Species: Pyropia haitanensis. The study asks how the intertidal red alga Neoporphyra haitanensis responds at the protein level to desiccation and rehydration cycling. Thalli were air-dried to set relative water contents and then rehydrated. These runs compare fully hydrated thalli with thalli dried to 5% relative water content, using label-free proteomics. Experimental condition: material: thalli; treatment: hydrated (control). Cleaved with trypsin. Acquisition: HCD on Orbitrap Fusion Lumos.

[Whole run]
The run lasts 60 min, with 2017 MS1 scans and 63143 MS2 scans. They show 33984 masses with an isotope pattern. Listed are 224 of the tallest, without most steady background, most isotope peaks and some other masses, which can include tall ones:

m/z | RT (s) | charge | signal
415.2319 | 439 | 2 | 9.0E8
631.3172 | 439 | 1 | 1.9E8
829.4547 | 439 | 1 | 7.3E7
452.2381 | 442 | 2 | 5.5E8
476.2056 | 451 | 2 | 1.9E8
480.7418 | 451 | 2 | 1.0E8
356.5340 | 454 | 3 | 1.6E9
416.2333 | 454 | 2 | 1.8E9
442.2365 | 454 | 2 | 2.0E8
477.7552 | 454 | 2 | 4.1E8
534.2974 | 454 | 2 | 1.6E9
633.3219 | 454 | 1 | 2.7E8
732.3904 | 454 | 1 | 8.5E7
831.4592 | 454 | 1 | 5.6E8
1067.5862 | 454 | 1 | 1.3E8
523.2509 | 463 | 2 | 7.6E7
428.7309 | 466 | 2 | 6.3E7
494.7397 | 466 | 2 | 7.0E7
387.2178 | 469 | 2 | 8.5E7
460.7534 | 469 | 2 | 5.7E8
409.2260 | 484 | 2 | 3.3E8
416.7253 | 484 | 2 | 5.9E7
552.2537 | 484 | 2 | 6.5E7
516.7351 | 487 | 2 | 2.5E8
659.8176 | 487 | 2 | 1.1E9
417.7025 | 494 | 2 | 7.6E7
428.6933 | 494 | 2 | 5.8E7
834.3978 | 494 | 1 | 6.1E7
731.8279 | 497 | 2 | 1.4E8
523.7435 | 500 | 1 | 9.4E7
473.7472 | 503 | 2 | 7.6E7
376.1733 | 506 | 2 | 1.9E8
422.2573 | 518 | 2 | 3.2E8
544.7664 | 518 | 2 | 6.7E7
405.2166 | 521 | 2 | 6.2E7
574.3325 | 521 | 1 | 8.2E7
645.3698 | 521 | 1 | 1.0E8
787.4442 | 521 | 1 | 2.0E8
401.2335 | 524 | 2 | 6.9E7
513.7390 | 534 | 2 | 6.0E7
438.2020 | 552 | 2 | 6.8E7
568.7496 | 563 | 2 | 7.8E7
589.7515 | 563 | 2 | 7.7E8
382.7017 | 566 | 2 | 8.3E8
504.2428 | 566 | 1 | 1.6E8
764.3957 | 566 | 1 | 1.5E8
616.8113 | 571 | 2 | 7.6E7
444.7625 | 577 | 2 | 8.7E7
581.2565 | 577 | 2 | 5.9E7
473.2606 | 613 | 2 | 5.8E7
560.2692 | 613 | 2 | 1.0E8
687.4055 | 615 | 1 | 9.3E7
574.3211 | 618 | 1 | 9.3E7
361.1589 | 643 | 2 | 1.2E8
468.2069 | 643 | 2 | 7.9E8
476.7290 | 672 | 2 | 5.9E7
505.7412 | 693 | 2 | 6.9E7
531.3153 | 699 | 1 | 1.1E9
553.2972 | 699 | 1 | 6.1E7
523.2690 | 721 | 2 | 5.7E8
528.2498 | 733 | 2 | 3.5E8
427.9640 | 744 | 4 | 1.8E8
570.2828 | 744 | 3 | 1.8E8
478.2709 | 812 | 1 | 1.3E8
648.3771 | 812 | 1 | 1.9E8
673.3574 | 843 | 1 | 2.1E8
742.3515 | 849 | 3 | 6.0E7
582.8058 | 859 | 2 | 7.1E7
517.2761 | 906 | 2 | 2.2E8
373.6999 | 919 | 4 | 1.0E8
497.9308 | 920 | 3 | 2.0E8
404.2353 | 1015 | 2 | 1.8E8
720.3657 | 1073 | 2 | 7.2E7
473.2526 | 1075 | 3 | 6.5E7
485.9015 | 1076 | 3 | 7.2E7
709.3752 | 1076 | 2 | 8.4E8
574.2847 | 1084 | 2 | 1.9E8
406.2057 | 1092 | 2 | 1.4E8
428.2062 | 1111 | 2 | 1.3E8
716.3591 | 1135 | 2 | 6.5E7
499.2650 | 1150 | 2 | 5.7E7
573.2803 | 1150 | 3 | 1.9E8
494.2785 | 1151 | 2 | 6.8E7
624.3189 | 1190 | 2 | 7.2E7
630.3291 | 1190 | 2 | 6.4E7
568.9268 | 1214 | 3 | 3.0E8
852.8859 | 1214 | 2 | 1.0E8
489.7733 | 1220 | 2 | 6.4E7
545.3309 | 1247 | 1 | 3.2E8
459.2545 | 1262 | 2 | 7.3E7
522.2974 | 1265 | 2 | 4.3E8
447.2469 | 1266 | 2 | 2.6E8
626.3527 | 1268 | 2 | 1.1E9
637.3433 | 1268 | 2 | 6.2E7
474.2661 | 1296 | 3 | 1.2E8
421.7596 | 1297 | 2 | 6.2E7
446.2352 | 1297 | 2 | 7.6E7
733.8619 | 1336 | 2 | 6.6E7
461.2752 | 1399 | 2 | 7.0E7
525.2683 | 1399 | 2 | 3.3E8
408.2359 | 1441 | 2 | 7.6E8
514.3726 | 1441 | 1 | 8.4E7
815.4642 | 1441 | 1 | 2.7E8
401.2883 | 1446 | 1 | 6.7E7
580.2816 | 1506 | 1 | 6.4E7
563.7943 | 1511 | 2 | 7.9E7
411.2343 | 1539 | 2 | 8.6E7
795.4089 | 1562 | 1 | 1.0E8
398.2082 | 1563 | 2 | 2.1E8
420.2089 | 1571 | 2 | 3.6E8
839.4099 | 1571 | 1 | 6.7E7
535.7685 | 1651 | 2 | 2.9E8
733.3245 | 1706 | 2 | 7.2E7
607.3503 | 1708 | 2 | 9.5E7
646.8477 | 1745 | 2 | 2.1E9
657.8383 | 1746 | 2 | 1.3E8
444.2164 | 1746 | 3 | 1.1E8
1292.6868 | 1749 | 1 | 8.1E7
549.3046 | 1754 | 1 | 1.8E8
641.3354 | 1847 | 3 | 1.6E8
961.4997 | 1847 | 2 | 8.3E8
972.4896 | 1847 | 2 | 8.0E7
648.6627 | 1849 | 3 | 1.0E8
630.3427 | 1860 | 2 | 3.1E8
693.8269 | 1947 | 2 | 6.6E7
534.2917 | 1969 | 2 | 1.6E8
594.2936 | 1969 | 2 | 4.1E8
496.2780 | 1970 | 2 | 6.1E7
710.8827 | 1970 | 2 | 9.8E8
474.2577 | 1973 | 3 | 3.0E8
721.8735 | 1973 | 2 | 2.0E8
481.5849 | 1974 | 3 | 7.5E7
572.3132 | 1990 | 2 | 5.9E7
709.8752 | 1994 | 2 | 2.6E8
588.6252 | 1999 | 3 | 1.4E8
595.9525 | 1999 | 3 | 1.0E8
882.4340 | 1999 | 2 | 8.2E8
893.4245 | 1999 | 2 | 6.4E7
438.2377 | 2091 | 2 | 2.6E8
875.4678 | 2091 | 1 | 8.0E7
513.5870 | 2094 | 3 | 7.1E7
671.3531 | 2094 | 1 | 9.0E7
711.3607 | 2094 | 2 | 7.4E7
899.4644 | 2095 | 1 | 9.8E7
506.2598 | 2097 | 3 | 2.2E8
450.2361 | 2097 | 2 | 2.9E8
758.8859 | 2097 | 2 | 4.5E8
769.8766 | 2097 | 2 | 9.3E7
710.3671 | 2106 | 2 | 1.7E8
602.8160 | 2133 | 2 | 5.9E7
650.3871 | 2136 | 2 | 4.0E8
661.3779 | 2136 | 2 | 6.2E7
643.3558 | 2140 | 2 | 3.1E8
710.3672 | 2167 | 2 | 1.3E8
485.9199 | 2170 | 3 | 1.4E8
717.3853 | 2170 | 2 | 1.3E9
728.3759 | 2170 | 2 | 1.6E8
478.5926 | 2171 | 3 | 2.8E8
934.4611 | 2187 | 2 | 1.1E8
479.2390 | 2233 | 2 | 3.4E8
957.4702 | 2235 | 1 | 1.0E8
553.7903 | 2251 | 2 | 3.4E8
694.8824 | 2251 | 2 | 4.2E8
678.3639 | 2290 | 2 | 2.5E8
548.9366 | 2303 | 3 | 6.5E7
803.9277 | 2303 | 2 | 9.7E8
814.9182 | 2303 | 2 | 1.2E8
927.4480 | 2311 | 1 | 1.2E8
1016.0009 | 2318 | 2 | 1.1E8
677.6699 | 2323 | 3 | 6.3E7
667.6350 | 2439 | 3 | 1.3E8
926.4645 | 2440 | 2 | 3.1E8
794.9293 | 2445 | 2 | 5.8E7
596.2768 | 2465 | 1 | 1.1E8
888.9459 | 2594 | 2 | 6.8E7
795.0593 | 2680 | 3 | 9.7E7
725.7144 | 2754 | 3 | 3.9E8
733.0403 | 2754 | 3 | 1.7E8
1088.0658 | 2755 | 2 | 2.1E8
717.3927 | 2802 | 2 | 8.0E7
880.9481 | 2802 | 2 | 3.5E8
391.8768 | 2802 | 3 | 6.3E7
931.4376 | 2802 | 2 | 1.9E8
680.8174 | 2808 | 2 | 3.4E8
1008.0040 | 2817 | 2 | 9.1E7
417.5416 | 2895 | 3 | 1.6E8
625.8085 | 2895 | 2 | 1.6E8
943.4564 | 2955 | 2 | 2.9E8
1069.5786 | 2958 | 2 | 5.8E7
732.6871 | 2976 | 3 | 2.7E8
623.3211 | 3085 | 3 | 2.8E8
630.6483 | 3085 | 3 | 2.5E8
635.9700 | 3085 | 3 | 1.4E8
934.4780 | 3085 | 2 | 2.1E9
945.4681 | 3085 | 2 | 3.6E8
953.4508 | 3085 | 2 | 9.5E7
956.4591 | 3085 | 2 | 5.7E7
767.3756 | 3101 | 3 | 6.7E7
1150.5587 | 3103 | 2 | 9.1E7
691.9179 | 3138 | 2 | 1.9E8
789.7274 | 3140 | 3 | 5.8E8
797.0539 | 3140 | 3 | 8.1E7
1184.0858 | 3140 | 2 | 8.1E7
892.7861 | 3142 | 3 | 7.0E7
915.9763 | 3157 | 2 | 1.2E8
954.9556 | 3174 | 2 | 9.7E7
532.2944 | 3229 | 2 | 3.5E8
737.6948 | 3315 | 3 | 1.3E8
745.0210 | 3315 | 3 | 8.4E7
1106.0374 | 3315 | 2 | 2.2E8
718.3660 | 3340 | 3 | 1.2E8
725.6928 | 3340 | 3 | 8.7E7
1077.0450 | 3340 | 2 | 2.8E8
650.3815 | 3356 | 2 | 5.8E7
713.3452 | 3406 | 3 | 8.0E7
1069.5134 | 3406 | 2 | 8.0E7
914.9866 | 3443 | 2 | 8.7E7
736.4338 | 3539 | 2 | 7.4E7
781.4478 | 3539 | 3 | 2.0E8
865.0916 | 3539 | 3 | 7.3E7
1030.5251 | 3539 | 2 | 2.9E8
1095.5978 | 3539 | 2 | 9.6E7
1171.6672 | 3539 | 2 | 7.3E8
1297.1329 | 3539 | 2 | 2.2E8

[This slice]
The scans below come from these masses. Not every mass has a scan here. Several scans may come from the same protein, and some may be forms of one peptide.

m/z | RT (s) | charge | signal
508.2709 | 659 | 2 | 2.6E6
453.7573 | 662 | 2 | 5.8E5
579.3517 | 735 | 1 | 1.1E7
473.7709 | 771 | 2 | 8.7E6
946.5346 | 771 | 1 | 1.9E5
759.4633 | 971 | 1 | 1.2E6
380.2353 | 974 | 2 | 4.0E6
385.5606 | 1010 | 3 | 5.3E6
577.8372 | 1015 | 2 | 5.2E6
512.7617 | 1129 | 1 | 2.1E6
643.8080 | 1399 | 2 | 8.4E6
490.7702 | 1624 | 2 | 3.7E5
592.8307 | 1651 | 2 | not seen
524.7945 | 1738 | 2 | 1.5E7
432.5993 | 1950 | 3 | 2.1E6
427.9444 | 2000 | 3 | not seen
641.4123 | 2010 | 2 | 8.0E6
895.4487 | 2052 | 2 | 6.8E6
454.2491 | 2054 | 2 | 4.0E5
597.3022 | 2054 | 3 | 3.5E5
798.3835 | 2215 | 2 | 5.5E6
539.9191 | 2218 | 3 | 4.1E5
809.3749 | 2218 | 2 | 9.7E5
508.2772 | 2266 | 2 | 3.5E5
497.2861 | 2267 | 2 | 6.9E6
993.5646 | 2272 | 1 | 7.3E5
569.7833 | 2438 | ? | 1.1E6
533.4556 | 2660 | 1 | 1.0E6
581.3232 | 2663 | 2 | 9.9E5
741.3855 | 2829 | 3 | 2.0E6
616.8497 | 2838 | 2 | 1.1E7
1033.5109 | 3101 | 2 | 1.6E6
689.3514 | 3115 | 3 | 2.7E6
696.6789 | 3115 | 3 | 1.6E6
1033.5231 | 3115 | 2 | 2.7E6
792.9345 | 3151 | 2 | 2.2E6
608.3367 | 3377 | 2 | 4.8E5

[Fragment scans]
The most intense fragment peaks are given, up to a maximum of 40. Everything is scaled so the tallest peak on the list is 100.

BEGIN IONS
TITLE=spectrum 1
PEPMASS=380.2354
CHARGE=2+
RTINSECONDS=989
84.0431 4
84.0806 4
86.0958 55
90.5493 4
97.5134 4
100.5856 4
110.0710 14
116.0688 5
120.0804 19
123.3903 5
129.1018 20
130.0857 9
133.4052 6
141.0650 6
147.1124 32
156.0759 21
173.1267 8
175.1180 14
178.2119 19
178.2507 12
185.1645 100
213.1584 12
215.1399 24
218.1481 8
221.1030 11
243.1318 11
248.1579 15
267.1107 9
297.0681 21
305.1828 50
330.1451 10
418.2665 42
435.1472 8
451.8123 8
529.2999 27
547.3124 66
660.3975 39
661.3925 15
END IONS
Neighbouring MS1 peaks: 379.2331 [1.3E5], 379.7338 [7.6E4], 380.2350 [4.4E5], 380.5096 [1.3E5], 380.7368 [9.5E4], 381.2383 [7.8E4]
Proposed peptide: VIELGTK
Chance of being right: 99%
Peaks accounted for:
  84.0431 Imm-E-H2O
  84.0806 Imm-K-NH3
  86.0958 Imm-L/I
  129.1018 y1-H2O
  130.0857 y1-NH3
  147.1124 y1
  185.1645 a2
  213.1584 b2
  248.1579 y2
  305.1828 y3
  418.2665 y4
  529.2999 y5-H2O
  547.3124 y5
  660.3975 y6

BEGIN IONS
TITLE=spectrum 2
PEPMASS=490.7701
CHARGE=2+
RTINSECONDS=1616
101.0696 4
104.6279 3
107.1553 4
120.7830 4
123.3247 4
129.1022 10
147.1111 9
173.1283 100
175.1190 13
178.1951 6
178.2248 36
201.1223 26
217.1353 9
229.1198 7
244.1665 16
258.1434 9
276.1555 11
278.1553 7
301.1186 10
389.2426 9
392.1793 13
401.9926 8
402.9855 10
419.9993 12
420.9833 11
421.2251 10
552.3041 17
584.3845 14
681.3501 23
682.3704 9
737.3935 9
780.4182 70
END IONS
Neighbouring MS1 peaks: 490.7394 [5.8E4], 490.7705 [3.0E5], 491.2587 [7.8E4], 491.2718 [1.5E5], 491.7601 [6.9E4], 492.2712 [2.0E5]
Proposed peptide: TVVEYLEK
Chance of being right: 98%
Peaks accounted for:
  129.1022 y1-H2O
  147.1111 y1
  173.1283 a2
  201.1223 b2
  229.1198 int VE
  258.1434 y2-H2O
  276.1555 y2
  389.2426 y3
  392.1793 int VEY
  552.3041 y4
  681.3501 y5
  780.4182 y6

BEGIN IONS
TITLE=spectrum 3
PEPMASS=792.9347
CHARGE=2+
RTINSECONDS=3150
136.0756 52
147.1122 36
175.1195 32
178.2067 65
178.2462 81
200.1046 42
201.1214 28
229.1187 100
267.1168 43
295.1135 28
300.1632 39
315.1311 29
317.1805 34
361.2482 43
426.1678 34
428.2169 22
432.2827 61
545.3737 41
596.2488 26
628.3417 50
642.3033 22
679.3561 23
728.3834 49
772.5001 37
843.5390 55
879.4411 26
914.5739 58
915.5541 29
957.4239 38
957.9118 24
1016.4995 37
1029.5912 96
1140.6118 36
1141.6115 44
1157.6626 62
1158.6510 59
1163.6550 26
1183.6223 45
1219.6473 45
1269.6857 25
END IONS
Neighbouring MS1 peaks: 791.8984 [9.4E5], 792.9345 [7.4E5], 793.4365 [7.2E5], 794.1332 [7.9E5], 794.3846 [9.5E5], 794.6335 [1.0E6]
Proposed peptide: LDAQQDAANLLATIK
Chance of being right: 99%
Peaks accounted for:
  147.1122 y1
  201.1214 a2
  229.1187 b2
  300.1632 b3
  315.1311 int DAQ
  361.2482 y3
  428.2169 b4
  432.2827 y4
  545.3737 y5
  772.5001 y7
  843.5390 y8
  914.5739 y9
  1029.5912 y10
  1140.6118 y11-NH3
  1141.6115 y11-NH3 iso1
  1157.6626 y11

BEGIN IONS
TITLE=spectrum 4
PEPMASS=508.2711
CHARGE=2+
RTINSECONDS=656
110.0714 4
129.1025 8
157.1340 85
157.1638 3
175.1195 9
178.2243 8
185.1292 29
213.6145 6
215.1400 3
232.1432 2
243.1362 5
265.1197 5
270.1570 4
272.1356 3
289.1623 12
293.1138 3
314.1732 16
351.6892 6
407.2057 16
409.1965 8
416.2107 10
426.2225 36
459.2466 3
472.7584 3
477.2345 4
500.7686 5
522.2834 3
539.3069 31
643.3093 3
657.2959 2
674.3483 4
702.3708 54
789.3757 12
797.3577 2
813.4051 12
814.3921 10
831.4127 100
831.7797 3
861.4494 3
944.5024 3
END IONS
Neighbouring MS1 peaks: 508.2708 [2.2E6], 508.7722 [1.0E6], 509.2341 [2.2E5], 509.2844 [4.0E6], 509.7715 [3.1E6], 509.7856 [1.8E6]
Proposed peptide: AIEYIHNR
Chance of being right: 99%
Peaks accounted for:
  110.0714 Imm-H
  157.1340 a2
  175.1195 y1
  185.1292 b2
  215.1400 int IE-CO
  243.1362 int IE
  265.1197 int EY-CO
  270.1570 y4 2+
  272.1356 y2-NH3
  289.1623 y2
  293.1138 int EY
  314.1732 b3
  351.6892 y5 2+
  407.2057 y6-H2O 2+
  409.1965 y3-NH3
  416.2107 y6 2+
  426.2225 y3
  477.2345 b4
  522.2834 y4-NH3
  539.3069 y4
  702.3708 y5
  813.4051 y6-H2O
  814.3921 y6-NH3
  831.4127 y6
  944.5024 y7

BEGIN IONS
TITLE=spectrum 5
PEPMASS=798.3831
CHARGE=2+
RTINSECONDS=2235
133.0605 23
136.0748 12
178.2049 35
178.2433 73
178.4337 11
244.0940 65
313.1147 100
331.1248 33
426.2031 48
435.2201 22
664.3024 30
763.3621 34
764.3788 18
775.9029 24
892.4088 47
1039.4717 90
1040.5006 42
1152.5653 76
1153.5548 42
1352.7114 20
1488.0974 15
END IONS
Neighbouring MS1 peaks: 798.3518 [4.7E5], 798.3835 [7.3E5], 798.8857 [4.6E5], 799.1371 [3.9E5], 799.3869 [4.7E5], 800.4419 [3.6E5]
Proposed peptide: DQSIIFEVNDNSSK
Chance of being right: 99%
Peaks accounted for:
  244.0940 b2
  313.1147 b3-H2O
  331.1248 b3
  426.2031 b4-H2O
  435.2201 y4
  664.3024 y6
  763.3621 y7
  892.4088 y8
  1039.4717 y9
  1152.5653 y10

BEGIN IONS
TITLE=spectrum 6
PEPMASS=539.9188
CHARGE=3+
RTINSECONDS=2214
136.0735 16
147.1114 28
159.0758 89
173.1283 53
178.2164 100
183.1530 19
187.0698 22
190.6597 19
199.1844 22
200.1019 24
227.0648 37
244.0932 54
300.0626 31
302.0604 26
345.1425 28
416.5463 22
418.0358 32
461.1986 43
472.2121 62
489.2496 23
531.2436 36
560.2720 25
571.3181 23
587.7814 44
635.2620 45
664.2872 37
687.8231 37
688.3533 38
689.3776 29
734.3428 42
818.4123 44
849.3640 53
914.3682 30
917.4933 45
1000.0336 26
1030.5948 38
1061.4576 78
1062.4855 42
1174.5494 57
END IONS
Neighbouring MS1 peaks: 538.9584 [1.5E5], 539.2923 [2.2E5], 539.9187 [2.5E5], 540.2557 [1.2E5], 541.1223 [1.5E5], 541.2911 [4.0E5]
Proposed peptide: DQSIIFEVNDNSSK with a sodium ion in place of a proton (+21.982 Da); the site is not settled
Chance of being right: 40%
Peaks accounted for:
  147.1114 y1
  227.0648 b2-NH3
  244.0932 b2
  587.7814 y10 2+
  664.2872 y6
  687.8231 y12 2+
  914.3682 y8
  1061.4576 y9
  1174.5494 y10

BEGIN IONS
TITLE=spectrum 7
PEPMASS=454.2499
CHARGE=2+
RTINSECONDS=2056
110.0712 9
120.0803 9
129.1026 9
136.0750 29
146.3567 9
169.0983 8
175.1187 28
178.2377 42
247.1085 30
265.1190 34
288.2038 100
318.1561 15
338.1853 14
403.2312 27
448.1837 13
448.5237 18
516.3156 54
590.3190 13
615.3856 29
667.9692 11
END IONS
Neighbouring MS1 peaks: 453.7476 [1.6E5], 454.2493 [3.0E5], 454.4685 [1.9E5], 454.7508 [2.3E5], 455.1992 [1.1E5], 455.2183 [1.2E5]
Proposed peptide: EYVLDIR
Chance of being right: 95%
Peaks accounted for:
  136.0750 Imm-Y
  175.1187 y1
  265.1190 a2
  288.2038 y2
  403.2312 y3
  516.3156 y4
  615.3856 y5

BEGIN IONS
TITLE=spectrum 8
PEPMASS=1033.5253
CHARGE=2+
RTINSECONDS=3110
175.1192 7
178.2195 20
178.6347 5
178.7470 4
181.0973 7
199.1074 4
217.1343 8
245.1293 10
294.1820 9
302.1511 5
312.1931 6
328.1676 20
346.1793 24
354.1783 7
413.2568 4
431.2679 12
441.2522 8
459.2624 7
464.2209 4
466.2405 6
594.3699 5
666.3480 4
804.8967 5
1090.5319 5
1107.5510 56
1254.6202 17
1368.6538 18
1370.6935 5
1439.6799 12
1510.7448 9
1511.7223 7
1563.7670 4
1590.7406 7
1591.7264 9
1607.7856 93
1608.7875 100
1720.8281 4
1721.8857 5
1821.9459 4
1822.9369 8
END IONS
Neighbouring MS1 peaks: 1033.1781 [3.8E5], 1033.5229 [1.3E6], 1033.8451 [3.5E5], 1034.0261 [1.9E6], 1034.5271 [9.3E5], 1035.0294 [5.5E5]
Proposed peptide: FPTLPAANFPNTETLYNR
Chance of being right: 99%
Peaks accounted for:
  175.1192 y1
  181.0973 int PT-H2O
  199.1074 int PT
  217.1343 a2
  245.1293 b2
  294.1820 int PTL-H2O
  312.1931 int PTL
  328.1676 b3-H2O
  346.1793 b3
  354.1783 int PAAN
  431.2679 a4
  441.2522 b4-H2O
  459.2624 b4
  666.3480 y5
  1090.5319 y9-NH3
  1107.5510 y9
  1254.6202 y10
  1368.6538 y11
  1439.6799 y12
  1510.7448 y13
  1590.7406 y14-NH3
  1607.7856 y14
  1608.7875 y14 iso1
  1821.9459 y16
  1822.9369 y16 iso1

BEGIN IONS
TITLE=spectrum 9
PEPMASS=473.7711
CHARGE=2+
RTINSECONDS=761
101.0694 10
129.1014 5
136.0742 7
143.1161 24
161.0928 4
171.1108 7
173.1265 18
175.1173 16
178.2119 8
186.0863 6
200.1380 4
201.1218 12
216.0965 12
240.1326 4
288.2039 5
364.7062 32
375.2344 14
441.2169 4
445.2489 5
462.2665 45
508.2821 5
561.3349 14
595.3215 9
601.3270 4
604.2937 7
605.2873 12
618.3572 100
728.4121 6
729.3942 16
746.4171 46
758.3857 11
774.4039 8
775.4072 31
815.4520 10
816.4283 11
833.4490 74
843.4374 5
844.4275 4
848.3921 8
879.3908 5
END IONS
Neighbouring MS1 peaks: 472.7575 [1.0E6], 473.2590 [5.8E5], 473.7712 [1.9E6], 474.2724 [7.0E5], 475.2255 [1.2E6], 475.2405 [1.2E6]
Proposed peptide: ISQGVSSLR
Chance of being right: 99%
Peaks accounted for:
  101.0694 Imm-Q
  173.1265 a2
  175.1173 y1
  186.0863 int QG
  201.1218 b2
  216.0965 int SQ
  288.2039 y2
  364.7062 y7-H2O 2+
  375.2344 y3
  445.2489 y4-NH3
  462.2665 y4
  561.3349 y5
  601.3270 y6-NH3
  618.3572 y6
  728.4121 y7-H2O
  729.3942 y7-NH3
  746.4171 y7
  816.4283 y8-NH3
  833.4490 y8

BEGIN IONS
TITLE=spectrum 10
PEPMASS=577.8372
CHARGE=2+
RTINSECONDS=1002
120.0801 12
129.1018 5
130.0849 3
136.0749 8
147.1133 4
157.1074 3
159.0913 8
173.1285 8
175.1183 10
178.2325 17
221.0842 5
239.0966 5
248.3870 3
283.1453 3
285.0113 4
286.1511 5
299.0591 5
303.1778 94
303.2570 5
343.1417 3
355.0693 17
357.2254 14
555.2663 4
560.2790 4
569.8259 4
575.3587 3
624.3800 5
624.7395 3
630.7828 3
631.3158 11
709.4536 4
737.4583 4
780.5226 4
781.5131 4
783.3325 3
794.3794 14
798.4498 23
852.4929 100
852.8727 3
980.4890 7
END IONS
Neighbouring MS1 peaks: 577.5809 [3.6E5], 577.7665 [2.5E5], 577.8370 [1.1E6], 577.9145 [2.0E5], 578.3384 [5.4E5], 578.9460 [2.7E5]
Proposed peptide: SLRPGIIDQR
Chance of being right: 98%
Peaks accounted for:
  157.1074 y1-H2O
  173.1285 a2
  175.1183 y1
  286.1511 y2-NH3
  303.1778 y2
  357.2254 b3
  624.3800 b6
  737.4583 b7
  798.4498 y7
  852.4929 b8

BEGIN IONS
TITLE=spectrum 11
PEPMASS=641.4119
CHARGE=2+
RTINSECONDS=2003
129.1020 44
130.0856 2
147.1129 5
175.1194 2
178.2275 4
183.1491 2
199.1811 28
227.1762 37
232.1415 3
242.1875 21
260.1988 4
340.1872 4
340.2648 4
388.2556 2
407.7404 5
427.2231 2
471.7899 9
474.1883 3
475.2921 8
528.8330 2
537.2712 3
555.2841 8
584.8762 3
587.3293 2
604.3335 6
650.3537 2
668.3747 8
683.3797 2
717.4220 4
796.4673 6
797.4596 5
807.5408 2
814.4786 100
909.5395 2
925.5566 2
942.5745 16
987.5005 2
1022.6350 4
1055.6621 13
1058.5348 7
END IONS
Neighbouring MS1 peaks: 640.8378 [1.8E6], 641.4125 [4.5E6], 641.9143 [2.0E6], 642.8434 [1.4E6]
Proposed peptide: LILKPIESQLK
Chance of being right: 50%
Close rivals: LLLKPIESQLK (50%)
Mass alone cannot separate the I and L versions.
Peaks accounted for (top candidate):
  129.1020 y1-H2O
  130.0856 y1-NH3
  147.1129 y1
  199.1811 a2
  227.1762 b2
  242.1875 y2-H2O
  260.1988 y2
  340.1872 int PIE
  340.2648 b3
  388.2556 y3
  407.7404 y7 2+
  427.2231 int PIES
  471.7899 y8 2+
  475.2921 y4
  555.2841 int PIESQ
  584.8762 y10 2+
  604.3335 y5
  717.4220 y6
  796.4673 y7-H2O
  797.4596 y7-NH3
  807.5408 b7
  814.4786 y7
  925.5566 y8-NH3
  942.5745 y8
  1022.6350 b9
  1055.6621 y9

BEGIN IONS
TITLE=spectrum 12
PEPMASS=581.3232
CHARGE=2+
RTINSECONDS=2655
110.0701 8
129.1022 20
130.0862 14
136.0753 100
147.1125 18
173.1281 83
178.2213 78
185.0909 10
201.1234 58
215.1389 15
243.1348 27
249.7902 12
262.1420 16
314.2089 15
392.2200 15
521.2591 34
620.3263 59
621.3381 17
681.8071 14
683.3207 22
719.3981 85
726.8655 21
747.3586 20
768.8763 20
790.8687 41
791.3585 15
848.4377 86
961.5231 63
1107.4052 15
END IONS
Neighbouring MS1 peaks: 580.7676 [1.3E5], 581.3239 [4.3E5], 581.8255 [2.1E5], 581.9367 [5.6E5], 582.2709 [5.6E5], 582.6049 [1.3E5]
Proposed peptide: SLLEVVESSAK
Chance of being right: 99%
Peaks accounted for:
  129.1022 y1-H2O
  130.0862 y1-NH3
  147.1125 y1
  173.1281 a2
  201.1234 b2
  215.1389 int LE-CO
  243.1348 int LE
  314.2089 b3
  392.2200 y4
  521.2591 y5
  620.3263 y6
  719.3981 y7
  848.4377 y8
  961.5231 y9

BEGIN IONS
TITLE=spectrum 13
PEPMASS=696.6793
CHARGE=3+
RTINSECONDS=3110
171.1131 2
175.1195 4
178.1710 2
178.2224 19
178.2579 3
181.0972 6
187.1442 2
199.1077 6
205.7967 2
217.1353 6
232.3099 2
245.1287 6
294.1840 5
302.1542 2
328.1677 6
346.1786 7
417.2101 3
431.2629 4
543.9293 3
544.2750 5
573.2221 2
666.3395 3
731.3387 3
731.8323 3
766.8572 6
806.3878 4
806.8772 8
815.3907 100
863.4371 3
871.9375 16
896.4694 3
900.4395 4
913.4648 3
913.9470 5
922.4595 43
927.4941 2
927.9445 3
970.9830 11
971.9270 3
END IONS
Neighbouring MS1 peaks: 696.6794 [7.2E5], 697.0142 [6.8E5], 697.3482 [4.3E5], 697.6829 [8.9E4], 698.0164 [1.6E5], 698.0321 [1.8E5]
Proposed peptide: FPTLPAANFPNTETLYNR and a sodium ion in place of a proton (+21.982 Da), position not fixed by the fragments
Chance of being right: 40%
Peaks accounted for:
  171.1131 int PT-CO
  175.1195 y1
  181.0972 int PT-H2O
  199.1077 int PT
  217.1353 a2
  245.1287 b2
  328.1677 b3-H2O
  346.1786 b3
  731.3387 y12 2+
  766.8572 y13 2+
  806.3878 y14-H2O 2+
  806.8772 y14-NH3 2+
  815.3907 y14 2+
  871.9375 y15 2+
  900.4395 y7-H2O
  913.4648 y16-H2O 2+
  913.9470 y16-NH3 2+
  922.4595 y16 2+
  970.9830 y17 2+

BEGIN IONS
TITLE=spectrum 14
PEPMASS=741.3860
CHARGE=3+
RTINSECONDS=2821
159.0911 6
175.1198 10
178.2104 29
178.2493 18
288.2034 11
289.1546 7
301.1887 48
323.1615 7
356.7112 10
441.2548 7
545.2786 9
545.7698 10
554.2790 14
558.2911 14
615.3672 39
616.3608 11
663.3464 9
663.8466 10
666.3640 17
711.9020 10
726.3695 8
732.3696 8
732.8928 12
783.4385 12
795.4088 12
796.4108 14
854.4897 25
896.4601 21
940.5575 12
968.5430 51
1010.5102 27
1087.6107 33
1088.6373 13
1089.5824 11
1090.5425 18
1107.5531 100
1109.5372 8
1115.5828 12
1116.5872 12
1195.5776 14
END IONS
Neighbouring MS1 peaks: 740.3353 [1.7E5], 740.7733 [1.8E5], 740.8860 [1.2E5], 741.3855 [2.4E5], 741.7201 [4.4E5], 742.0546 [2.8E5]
Against scan 8, the neutral mass is about 156.10 Da heavier. Shared peaks include that scan's y1, y5 and y9. Moved by the same mass: that scan's b4 to 615.3672 (b5 here).
Proposed peptide: RFPTLPAANFPNTETLYNR
Chance of being right: 99%
Peaks accounted for:
  175.1198 y1
  356.7112 b6 2+
  545.2786 y9-H2O 2+
  545.7698 y9-NH3 2+
  554.2790 y9 2+
  615.3672 b5
  663.8466 b12 2+
  666.3640 y5
  783.4385 b7
  795.4088 y6
  854.4897 b8
  896.4601 y7
  968.5430 b9
  1010.5102 y8
  1087.6107 a10
  1090.5425 y9-NH3
  1107.5531 y9
  1115.5828 b10
  1116.5872 b10 iso1

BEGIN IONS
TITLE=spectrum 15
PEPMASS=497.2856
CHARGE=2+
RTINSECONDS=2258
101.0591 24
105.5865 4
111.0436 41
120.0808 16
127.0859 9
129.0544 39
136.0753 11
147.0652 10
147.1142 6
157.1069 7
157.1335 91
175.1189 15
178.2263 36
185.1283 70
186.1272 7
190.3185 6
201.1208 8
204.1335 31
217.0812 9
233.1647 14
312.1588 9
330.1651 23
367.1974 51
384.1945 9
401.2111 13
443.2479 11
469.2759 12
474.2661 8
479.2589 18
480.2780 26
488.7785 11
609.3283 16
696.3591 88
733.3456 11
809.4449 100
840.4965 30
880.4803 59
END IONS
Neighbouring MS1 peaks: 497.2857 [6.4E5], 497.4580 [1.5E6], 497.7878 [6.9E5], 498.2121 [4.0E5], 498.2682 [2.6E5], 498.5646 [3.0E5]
Proposed peptide: LALSELYGK
Chance of being right: 99%
Peaks accounted for:
  136.0753 Imm-Y
  147.1142 y1
  157.1335 a2
  185.1283 b2
  204.1335 y2
  217.0812 int SE
  312.1588 int LSE-H2O
  330.1651 int LSE
  367.1974 y3
  443.2479 int LSEL
  480.2780 y4
  488.7785 p-NH3 2+
  609.3283 y5
  696.3591 y6
  809.4449 y7
  880.4803 y8

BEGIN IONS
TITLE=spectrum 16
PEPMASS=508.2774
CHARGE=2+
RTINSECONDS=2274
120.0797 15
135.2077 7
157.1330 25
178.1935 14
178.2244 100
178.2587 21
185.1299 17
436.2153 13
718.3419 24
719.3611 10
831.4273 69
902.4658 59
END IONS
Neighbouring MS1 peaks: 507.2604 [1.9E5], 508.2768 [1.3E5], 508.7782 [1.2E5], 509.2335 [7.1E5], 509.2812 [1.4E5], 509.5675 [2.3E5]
Proposed peptide: LALSELYGK plus a sodium ion in place of a proton (+21.982 Da), site not determined
Chance of being right: 40%
Peaks accounted for:
  157.1330 a2
  185.1299 b2
  718.3419 y6
  831.4273 y7
  902.4658 y8

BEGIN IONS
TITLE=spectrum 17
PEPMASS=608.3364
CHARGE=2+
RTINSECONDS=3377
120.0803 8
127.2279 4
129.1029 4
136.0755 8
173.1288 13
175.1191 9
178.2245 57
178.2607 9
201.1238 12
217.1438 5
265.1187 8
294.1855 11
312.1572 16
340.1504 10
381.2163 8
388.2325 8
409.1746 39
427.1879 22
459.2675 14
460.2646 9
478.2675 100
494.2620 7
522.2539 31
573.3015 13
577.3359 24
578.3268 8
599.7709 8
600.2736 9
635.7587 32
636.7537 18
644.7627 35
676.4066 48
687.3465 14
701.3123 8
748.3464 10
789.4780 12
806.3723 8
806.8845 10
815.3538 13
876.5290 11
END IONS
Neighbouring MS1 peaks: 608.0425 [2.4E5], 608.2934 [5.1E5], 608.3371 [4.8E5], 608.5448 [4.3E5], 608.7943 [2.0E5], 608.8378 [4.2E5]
Proposed peptide: (-17.03)-QDISIVVPSFK
Chance of being right: 99%
Peaks accounted for:
  120.0803 Imm-F
  129.1029 y1-H2O
  173.1288 int IS-CO
  201.1238 int IS
  294.1855 y2
  312.1572 a3
  340.1504 b3
  381.2163 y3
  409.1746 b4-H2O
  427.1879 b4
  460.2646 y4-H2O
  478.2675 y4
  522.2539 b5-H2O
  577.3359 y5
  676.4066 y6
  789.4780 y7
  876.5290 y8

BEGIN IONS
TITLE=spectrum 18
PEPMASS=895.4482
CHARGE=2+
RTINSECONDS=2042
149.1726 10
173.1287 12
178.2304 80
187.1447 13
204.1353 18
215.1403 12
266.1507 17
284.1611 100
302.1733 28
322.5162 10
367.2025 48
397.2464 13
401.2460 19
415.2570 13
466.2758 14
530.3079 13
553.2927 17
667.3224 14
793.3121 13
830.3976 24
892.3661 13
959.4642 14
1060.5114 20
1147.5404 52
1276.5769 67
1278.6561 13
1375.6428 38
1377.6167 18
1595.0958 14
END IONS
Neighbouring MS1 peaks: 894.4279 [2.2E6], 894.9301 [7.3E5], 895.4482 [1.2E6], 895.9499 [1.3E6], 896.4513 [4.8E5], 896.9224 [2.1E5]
Proposed peptide: ISTLVESTEYNSVYGK
Chance of being right: 99%
Peaks accounted for:
  173.1287 a2
  187.1447 int TL-CO
  204.1353 y2
  215.1403 int TL
  284.1611 b3-H2O
  302.1733 b3
  367.2025 y3
  397.2464 b4-H2O
  415.2570 b4
  466.2758 y4
  553.2927 y5
  830.3976 y7
  959.4642 y8
  1060.5114 y9
  1147.5404 y10
  1276.5769 y11
  1375.6428 y12

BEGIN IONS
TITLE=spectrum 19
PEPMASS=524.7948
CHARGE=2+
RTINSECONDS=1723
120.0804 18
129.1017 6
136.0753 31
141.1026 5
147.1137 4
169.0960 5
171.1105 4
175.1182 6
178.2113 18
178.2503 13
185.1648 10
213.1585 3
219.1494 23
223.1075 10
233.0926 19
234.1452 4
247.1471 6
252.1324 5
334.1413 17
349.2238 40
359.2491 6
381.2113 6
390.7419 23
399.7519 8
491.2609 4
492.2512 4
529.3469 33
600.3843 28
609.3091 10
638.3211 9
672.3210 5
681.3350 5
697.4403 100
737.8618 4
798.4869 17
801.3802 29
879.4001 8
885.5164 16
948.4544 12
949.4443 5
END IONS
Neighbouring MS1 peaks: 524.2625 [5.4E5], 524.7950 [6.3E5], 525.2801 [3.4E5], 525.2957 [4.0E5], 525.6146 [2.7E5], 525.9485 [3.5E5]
Proposed peptide: YSTPAGIALR
Chance of being right: 99%
Peaks accounted for:
  136.0753 Imm-Y
  141.1026 int PA-CO
  169.0960 int PA
  175.1182 y1
  223.1075 a2
  233.0926 b2-H2O
  334.1413 b3-H2O
  349.2238 y7 2+
  390.7419 y8-H2O 2+
  399.7519 y8 2+
  529.3469 y5
  600.3843 y6
  697.4403 y7
  798.4869 y8
  885.5164 y9

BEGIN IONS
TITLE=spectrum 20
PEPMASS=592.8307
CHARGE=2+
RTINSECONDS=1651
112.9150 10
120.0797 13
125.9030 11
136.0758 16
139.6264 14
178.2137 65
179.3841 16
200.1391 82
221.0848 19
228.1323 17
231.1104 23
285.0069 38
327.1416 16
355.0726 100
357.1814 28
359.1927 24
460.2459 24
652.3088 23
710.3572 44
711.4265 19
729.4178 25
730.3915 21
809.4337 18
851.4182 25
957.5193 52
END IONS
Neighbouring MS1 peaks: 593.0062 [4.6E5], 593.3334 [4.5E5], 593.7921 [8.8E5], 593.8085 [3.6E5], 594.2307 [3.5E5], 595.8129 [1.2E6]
Proposed peptide: NIEVAVVTPDK
Chance of being right: 99%
Peaks accounted for:
  200.1391 a2
  228.1323 b2
  357.1814 b3
  359.1927 y3
  460.2459 y4
  729.4178 y7
  809.4337 b8-NH3
  957.5193 y9

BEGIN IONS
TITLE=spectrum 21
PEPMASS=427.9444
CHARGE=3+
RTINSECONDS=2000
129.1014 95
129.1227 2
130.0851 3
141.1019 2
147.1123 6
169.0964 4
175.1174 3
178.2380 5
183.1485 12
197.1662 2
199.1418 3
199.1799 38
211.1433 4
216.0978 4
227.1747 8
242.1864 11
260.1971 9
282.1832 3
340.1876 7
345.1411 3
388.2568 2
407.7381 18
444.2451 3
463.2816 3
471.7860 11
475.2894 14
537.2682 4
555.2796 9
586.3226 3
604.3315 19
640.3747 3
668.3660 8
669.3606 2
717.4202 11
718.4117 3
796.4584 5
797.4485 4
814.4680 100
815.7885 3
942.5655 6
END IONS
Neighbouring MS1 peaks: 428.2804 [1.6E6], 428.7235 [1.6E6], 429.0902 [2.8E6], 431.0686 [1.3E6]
Proposed peptide: LILKPIESQLK
Chance of being right: 50%
Close rivals: LLLKPIESQLK (50%)
Mass alone cannot separate the I and L versions.
Peaks accounted for (top candidate):
  129.1014 y1-H2O
  130.0851 y1-NH3
  147.1123 y1
  183.1485 int PI-CO
  199.1799 a2
  211.1433 int PI
  216.0978 int SQ
  227.1747 b2
  242.1864 y2-H2O
  260.1971 y2
  340.1876 int PIE
  345.1411 int ESQ
  388.2568 y3
  407.7381 y7 2+
  471.7860 y8 2+
  475.2894 y4
  555.2796 int PIESQ
  586.3226 y5-H2O
  604.3315 y5
  668.3660 int PIESQL
  717.4202 y6
  796.4584 y7-H2O
  797.4485 y7-NH3
  814.4680 y7
  942.5655 y8

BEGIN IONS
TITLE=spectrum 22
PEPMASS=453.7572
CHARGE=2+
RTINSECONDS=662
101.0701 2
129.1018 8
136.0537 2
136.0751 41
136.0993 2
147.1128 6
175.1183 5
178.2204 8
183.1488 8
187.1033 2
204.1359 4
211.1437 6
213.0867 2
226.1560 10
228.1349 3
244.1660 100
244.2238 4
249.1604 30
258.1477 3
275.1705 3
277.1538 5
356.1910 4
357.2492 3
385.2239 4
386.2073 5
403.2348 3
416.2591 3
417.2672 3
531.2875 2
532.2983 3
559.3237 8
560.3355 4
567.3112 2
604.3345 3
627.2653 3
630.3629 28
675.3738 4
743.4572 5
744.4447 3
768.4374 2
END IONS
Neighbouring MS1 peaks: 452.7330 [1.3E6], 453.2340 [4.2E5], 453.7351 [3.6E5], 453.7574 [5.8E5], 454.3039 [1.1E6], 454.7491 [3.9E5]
Proposed peptide: YLAGVQQK
Chance of being right: 85%
Peaks accounted for:
  101.0701 Imm-Q
  129.1018 y1-H2O
  136.0751 Imm-Y
  147.1128 y1
  228.1349 int AGV
  249.1604 a2
  258.1477 y2-NH3
  275.1705 y2
  277.1538 b2
  356.1910 int VQQ
  385.2239 y3-H2O
  386.2073 y3-NH3
  403.2348 y3
  559.3237 y5
  630.3629 y6

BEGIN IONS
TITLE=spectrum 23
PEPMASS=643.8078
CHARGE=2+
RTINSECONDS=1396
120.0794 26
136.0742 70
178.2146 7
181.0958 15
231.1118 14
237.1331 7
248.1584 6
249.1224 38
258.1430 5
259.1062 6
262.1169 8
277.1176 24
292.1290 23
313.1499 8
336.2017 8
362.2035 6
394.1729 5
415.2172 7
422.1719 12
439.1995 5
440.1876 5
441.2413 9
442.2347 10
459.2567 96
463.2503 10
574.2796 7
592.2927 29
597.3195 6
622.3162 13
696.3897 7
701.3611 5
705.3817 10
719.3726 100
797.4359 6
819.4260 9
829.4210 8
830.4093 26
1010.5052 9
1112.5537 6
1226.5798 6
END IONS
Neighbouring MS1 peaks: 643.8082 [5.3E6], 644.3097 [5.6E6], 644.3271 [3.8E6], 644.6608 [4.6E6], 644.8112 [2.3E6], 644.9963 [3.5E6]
Proposed peptide: EFYQPYPNTK
Chance of being right: 99%
Peaks accounted for:
  120.0794 Imm-F
  136.0742 Imm-Y
  248.1584 y2
  249.1224 a2
  259.1062 b2-H2O
  277.1176 b2
  292.1290 int YQ
  313.1499 int PNT
  362.2035 y3
  415.2172 y7-H2O 2+
  422.1719 b3-H2O
  439.1995 int FYQ
  440.1876 b3
  441.2413 y4-H2O
  442.2347 y4-NH3
  459.2567 y4
  622.3162 y5
  701.3611 y6-H2O
  719.3726 y6
  829.4210 y7-H2O
  830.4093 y7-NH3
  1010.5052 y8
Looks chimeric with: GGFVVHVTNSNNIESTQK/3 at m/z 644.33, with b3 262.1169, y4 463.2503, y5 592.2927, y6 705.3817, b8 797.4359, y7 819.4260, b11 1112.5537

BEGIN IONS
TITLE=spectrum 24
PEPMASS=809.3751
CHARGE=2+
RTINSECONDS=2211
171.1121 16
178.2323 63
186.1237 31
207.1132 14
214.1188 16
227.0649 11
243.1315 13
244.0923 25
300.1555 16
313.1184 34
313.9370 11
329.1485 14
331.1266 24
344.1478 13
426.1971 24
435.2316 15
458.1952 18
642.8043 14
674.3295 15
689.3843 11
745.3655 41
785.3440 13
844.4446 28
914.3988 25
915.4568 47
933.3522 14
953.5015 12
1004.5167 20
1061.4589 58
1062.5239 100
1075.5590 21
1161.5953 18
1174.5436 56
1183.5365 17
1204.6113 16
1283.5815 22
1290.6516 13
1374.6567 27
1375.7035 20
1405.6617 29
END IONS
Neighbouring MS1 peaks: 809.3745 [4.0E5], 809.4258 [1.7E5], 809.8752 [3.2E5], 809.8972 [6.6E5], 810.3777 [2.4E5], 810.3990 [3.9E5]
Against scan 5, this peptide measures about 21.98 Da heavier. Shared peaks include scan 5's b2 and b3. Shifted by that mass: scan 5's y7 to 785.3440, y8 to 914.3988, y9 to 1061.4589, y10 to 1174.5436.
Proposed peptide: DQSIIFEVNDNSSK with a sodium ion in place of a proton (+21.982 Da); the site is not settled
Chance of being right: 90%
Peaks accounted for:
  227.0649 b2-NH3
  244.0923 b2
  313.1184 b3-H2O
  331.1266 b3
  426.1971 b4-H2O
  785.3440 y7
  914.3988 y8
  915.4568 b8-NH3
  1061.4589 y9
  1174.5436 y10
  1183.5365 b10
  1374.6567 y12

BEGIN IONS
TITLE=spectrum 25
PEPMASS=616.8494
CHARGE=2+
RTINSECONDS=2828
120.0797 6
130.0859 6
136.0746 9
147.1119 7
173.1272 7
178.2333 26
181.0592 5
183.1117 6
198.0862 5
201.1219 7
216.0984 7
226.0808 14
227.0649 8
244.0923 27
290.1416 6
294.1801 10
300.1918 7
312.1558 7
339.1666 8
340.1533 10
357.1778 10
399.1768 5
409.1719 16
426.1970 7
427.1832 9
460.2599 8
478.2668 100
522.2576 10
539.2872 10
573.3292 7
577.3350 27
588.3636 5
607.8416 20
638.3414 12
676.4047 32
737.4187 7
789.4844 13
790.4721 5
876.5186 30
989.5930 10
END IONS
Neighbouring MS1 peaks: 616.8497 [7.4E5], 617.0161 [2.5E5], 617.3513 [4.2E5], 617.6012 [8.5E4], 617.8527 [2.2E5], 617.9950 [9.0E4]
Against scan 17, the neutral mass is about 17.03 Da heavier. The peaks in common include scan 17's y2, y4, y5, y6, y7 and y8. Moved by the same mass: that scan's b3 to 357.1778.
Proposed peptide: QDISIVVPSFK
Chance of being right: 99%
Peaks accounted for:
  120.0797 Imm-F
  130.0859 y1-NH3
  147.1119 y1
  173.1272 int IS-CO
  183.1117 int IS-H2O
  201.1219 int IS
  216.0984 a2
  226.0808 b2-H2O
  227.0649 b2-NH3
  244.0923 b2
  294.1801 y2
  300.1918 int SIV
  339.1666 b3-H2O
  340.1533 b3-NH3
  357.1778 b3
  426.1970 b4-H2O
  427.1832 b4-NH3
  460.2599 y4-H2O
  478.2668 y4
  539.2872 b5-H2O
  577.3350 y5
  607.8416 p-H2O 2+
  638.3414 b6-H2O
  676.4047 y6
  737.4187 b7-H2O
  789.4844 y7
  876.5186 y8
  989.5930 y9

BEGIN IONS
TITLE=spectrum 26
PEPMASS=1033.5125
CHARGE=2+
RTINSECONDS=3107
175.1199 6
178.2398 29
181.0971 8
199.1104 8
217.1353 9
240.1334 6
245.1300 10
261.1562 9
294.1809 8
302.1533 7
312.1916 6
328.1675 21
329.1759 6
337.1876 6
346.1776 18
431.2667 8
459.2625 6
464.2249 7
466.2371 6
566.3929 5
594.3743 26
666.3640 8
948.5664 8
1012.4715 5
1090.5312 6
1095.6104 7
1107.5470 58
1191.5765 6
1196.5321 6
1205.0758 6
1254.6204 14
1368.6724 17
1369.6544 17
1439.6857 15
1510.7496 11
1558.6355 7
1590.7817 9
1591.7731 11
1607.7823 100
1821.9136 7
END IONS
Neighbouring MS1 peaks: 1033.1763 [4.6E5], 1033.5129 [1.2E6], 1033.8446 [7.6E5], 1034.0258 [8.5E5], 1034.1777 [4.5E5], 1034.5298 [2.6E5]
The same precursor as scan 8 and at about the same time. Recurring here: scan 8's y5, y9, y10, y11, y12, y13, y14 and y16.
Proposed peptide: FPTLPAANFPNTETLYNR
Chance of being right: 90%
Peaks accounted for:
  175.1199 y1
  181.0971 int PT-H2O
  199.1104 int PT
  217.1353 a2
  240.1334 int PAA
  245.1300 b2
  294.1809 int PTL-H2O
  312.1916 int PTL
  328.1675 b3-H2O
  346.1776 b3
  431.2667 a4
  459.2625 b4
  666.3640 y5
  1090.5312 y9-NH3
  1107.5470 y9
  1254.6204 y10
  1368.6724 y11
  1439.6857 y12
  1510.7496 y13
  1590.7817 y14-NH3
  1591.7731 y14-NH3 iso1
  1607.7823 y14
  1821.9136 y16

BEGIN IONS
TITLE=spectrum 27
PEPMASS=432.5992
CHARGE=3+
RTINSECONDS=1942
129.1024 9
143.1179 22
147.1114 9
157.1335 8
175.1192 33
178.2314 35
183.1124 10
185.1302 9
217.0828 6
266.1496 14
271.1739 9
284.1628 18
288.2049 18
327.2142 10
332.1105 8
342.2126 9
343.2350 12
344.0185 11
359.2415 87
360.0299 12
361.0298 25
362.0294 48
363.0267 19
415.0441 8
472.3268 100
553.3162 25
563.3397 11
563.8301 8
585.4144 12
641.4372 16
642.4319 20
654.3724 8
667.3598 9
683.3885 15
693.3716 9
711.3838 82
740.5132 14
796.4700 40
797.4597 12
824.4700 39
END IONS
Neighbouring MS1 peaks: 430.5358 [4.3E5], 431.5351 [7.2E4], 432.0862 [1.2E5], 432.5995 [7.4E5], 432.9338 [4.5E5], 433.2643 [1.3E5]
Proposed peptide: LGPKEWLLLAR
Chance of being right: 80%
Peaks accounted for:
  143.1179 a2
  157.1335 int LA-CO
  175.1192 y1
  185.1302 int LA
  342.2126 y3-NH3
  359.2415 y3
  472.3268 y4
  563.3397 y9 2+
  585.4144 y5
  683.3885 a6
  693.3716 b6-H2O
  711.3838 b6
  796.4700 a7
  824.4700 b7

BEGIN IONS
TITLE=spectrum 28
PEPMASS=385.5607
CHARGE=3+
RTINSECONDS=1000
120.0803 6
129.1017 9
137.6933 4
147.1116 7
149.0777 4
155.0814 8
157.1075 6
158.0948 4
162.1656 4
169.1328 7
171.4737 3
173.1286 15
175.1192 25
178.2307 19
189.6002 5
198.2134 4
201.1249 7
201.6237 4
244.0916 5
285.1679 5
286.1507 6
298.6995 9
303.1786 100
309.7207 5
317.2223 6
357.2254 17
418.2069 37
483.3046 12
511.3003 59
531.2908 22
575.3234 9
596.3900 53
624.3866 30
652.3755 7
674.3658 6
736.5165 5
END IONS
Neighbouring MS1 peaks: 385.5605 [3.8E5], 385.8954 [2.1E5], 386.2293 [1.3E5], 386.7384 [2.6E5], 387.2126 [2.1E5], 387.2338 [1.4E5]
Same neutral mass as scan 10, at another charge and at about the same time. Recurring here: scan 10's b3, b6, y1 and y2.
Proposed peptide: SLRPGIIDQR
Chance of being right: 99%
Peaks accounted for:
  155.0814 int PG
  157.1075 y1-H2O
  158.0948 y1-NH3
  173.1286 a2
  175.1192 y1
  201.1249 b2
  244.0916 int DQ
  285.1679 y2-H2O
  286.1507 y2-NH3
  303.1786 y2
  357.2254 b3
  418.2069 y3
  483.3046 a5
  511.3003 b5
  531.2908 y4
  596.3900 a6
  624.3866 b6

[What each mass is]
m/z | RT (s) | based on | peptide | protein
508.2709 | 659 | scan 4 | AIEYIHNR | apcE
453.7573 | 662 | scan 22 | YLAGVQQK | Uncharacterized protein (A0ACC3C9E3)
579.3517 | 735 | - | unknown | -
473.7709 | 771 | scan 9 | ISQGVSSLR | apcE
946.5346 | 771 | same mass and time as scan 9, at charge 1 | ISQGVSSLR | apcE
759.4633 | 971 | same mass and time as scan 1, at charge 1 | VIELGTK | apcE
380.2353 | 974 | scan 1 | VIELGTK | apcE
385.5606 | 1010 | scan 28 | SLRPGIIDQR | apcE
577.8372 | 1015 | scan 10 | SLRPGIIDQR | apcE
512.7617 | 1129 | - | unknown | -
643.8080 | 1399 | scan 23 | EFYQPYPNTK | apcE
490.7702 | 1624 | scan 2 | TVVEYLEK | Uncharacterized protein (A0ACC3C9E3)
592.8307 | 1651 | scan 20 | NIEVAVVTPDK | Uncharacterized protein (A0ACC3C9E3)
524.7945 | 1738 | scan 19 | YSTPAGIALR | apcE
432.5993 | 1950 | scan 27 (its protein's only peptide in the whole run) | LGPKEWLLLAR (uncertain) | Uncharacterized protein (A0ACC3BIF9), if the peptide is right (rests on one peptide)
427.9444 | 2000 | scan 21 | LILKPIESQLK (I or L uncertain) | apcE
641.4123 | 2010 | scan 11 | LILKPIESQLK (I or L uncertain) | apcE
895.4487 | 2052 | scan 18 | ISTLVESTEYNSVYGK | apcE
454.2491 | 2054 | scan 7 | EYVLDIR | Uncharacterized protein (A0ACC3C5J2)
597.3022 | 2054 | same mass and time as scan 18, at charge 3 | ISTLVESTEYNSVYGK | apcE
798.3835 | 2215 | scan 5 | DQSIIFEVNDNSSK | apcE
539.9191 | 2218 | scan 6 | DQSIIFEVNDNSSK, carrying a sodium ion in place of a proton (+21.982 Da) at an undetermined site (only a guess) | apcE, if the peptide is right
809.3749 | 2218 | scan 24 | DQSIIFEVNDNSSK with a sodium ion in place of a proton (+21.982 Da) (unlocalised) | apcE
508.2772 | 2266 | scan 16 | LALSELYGK plus a sodium ion in place of a proton (+21.982 Da), site not determined (only a guess) | apcE, if the peptide is right
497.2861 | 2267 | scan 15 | LALSELYGK | apcE
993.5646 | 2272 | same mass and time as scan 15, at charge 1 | LALSELYGK | apcE
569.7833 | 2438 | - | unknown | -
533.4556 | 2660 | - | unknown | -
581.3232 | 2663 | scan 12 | SLLEVVESSAK | Uncharacterized protein (A0ACC3C9E3)
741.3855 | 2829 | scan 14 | RFPTLPAANFPNTETLYNR | apcE
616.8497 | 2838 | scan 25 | QDISIVVPSFK | apcE
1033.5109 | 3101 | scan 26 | FPTLPAANFPNTETLYNR | apcE
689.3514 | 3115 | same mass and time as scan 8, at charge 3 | FPTLPAANFPNTETLYNR | apcE
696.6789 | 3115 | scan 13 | FPTLPAANFPNTETLYNR, carrying a sodium ion in place of a proton (+21.982 Da) at an undetermined site (only a guess) | apcE, if the peptide is right
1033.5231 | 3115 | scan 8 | FPTLPAANFPNTETLYNR | apcE
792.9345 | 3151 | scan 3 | LDAQQDAANLLATIK | Uncharacterized protein (A0ACC3BID2)
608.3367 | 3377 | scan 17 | (-17.03)-QDISIVVPSFK | apcE

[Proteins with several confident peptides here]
- Scans 1, 4, 5, 8, 9, 10, 11, 14, 15, 17, 18, 19, 21, 23, 24, 25, 26 and 28: 13 peptides of Phycobiliprotein ApcE (apcE, M9PS01, Pyropia haitanensis). These scans cover residues 551-561, 593-600, 651-670, 701-723, 772-797, 826-841, 848-866 and 870-880 of its 886 residues. Scans 6, 13 and 16 may belong here too.
- Scans 2, 12, 20 and 22: 4 peptides of Uncharacterized protein (I4F81_009075, A0ACC3C9E3, Pyropia yezoensis). These scans cover residues 112-119, 169-176 and 205-226 of its 280 residues.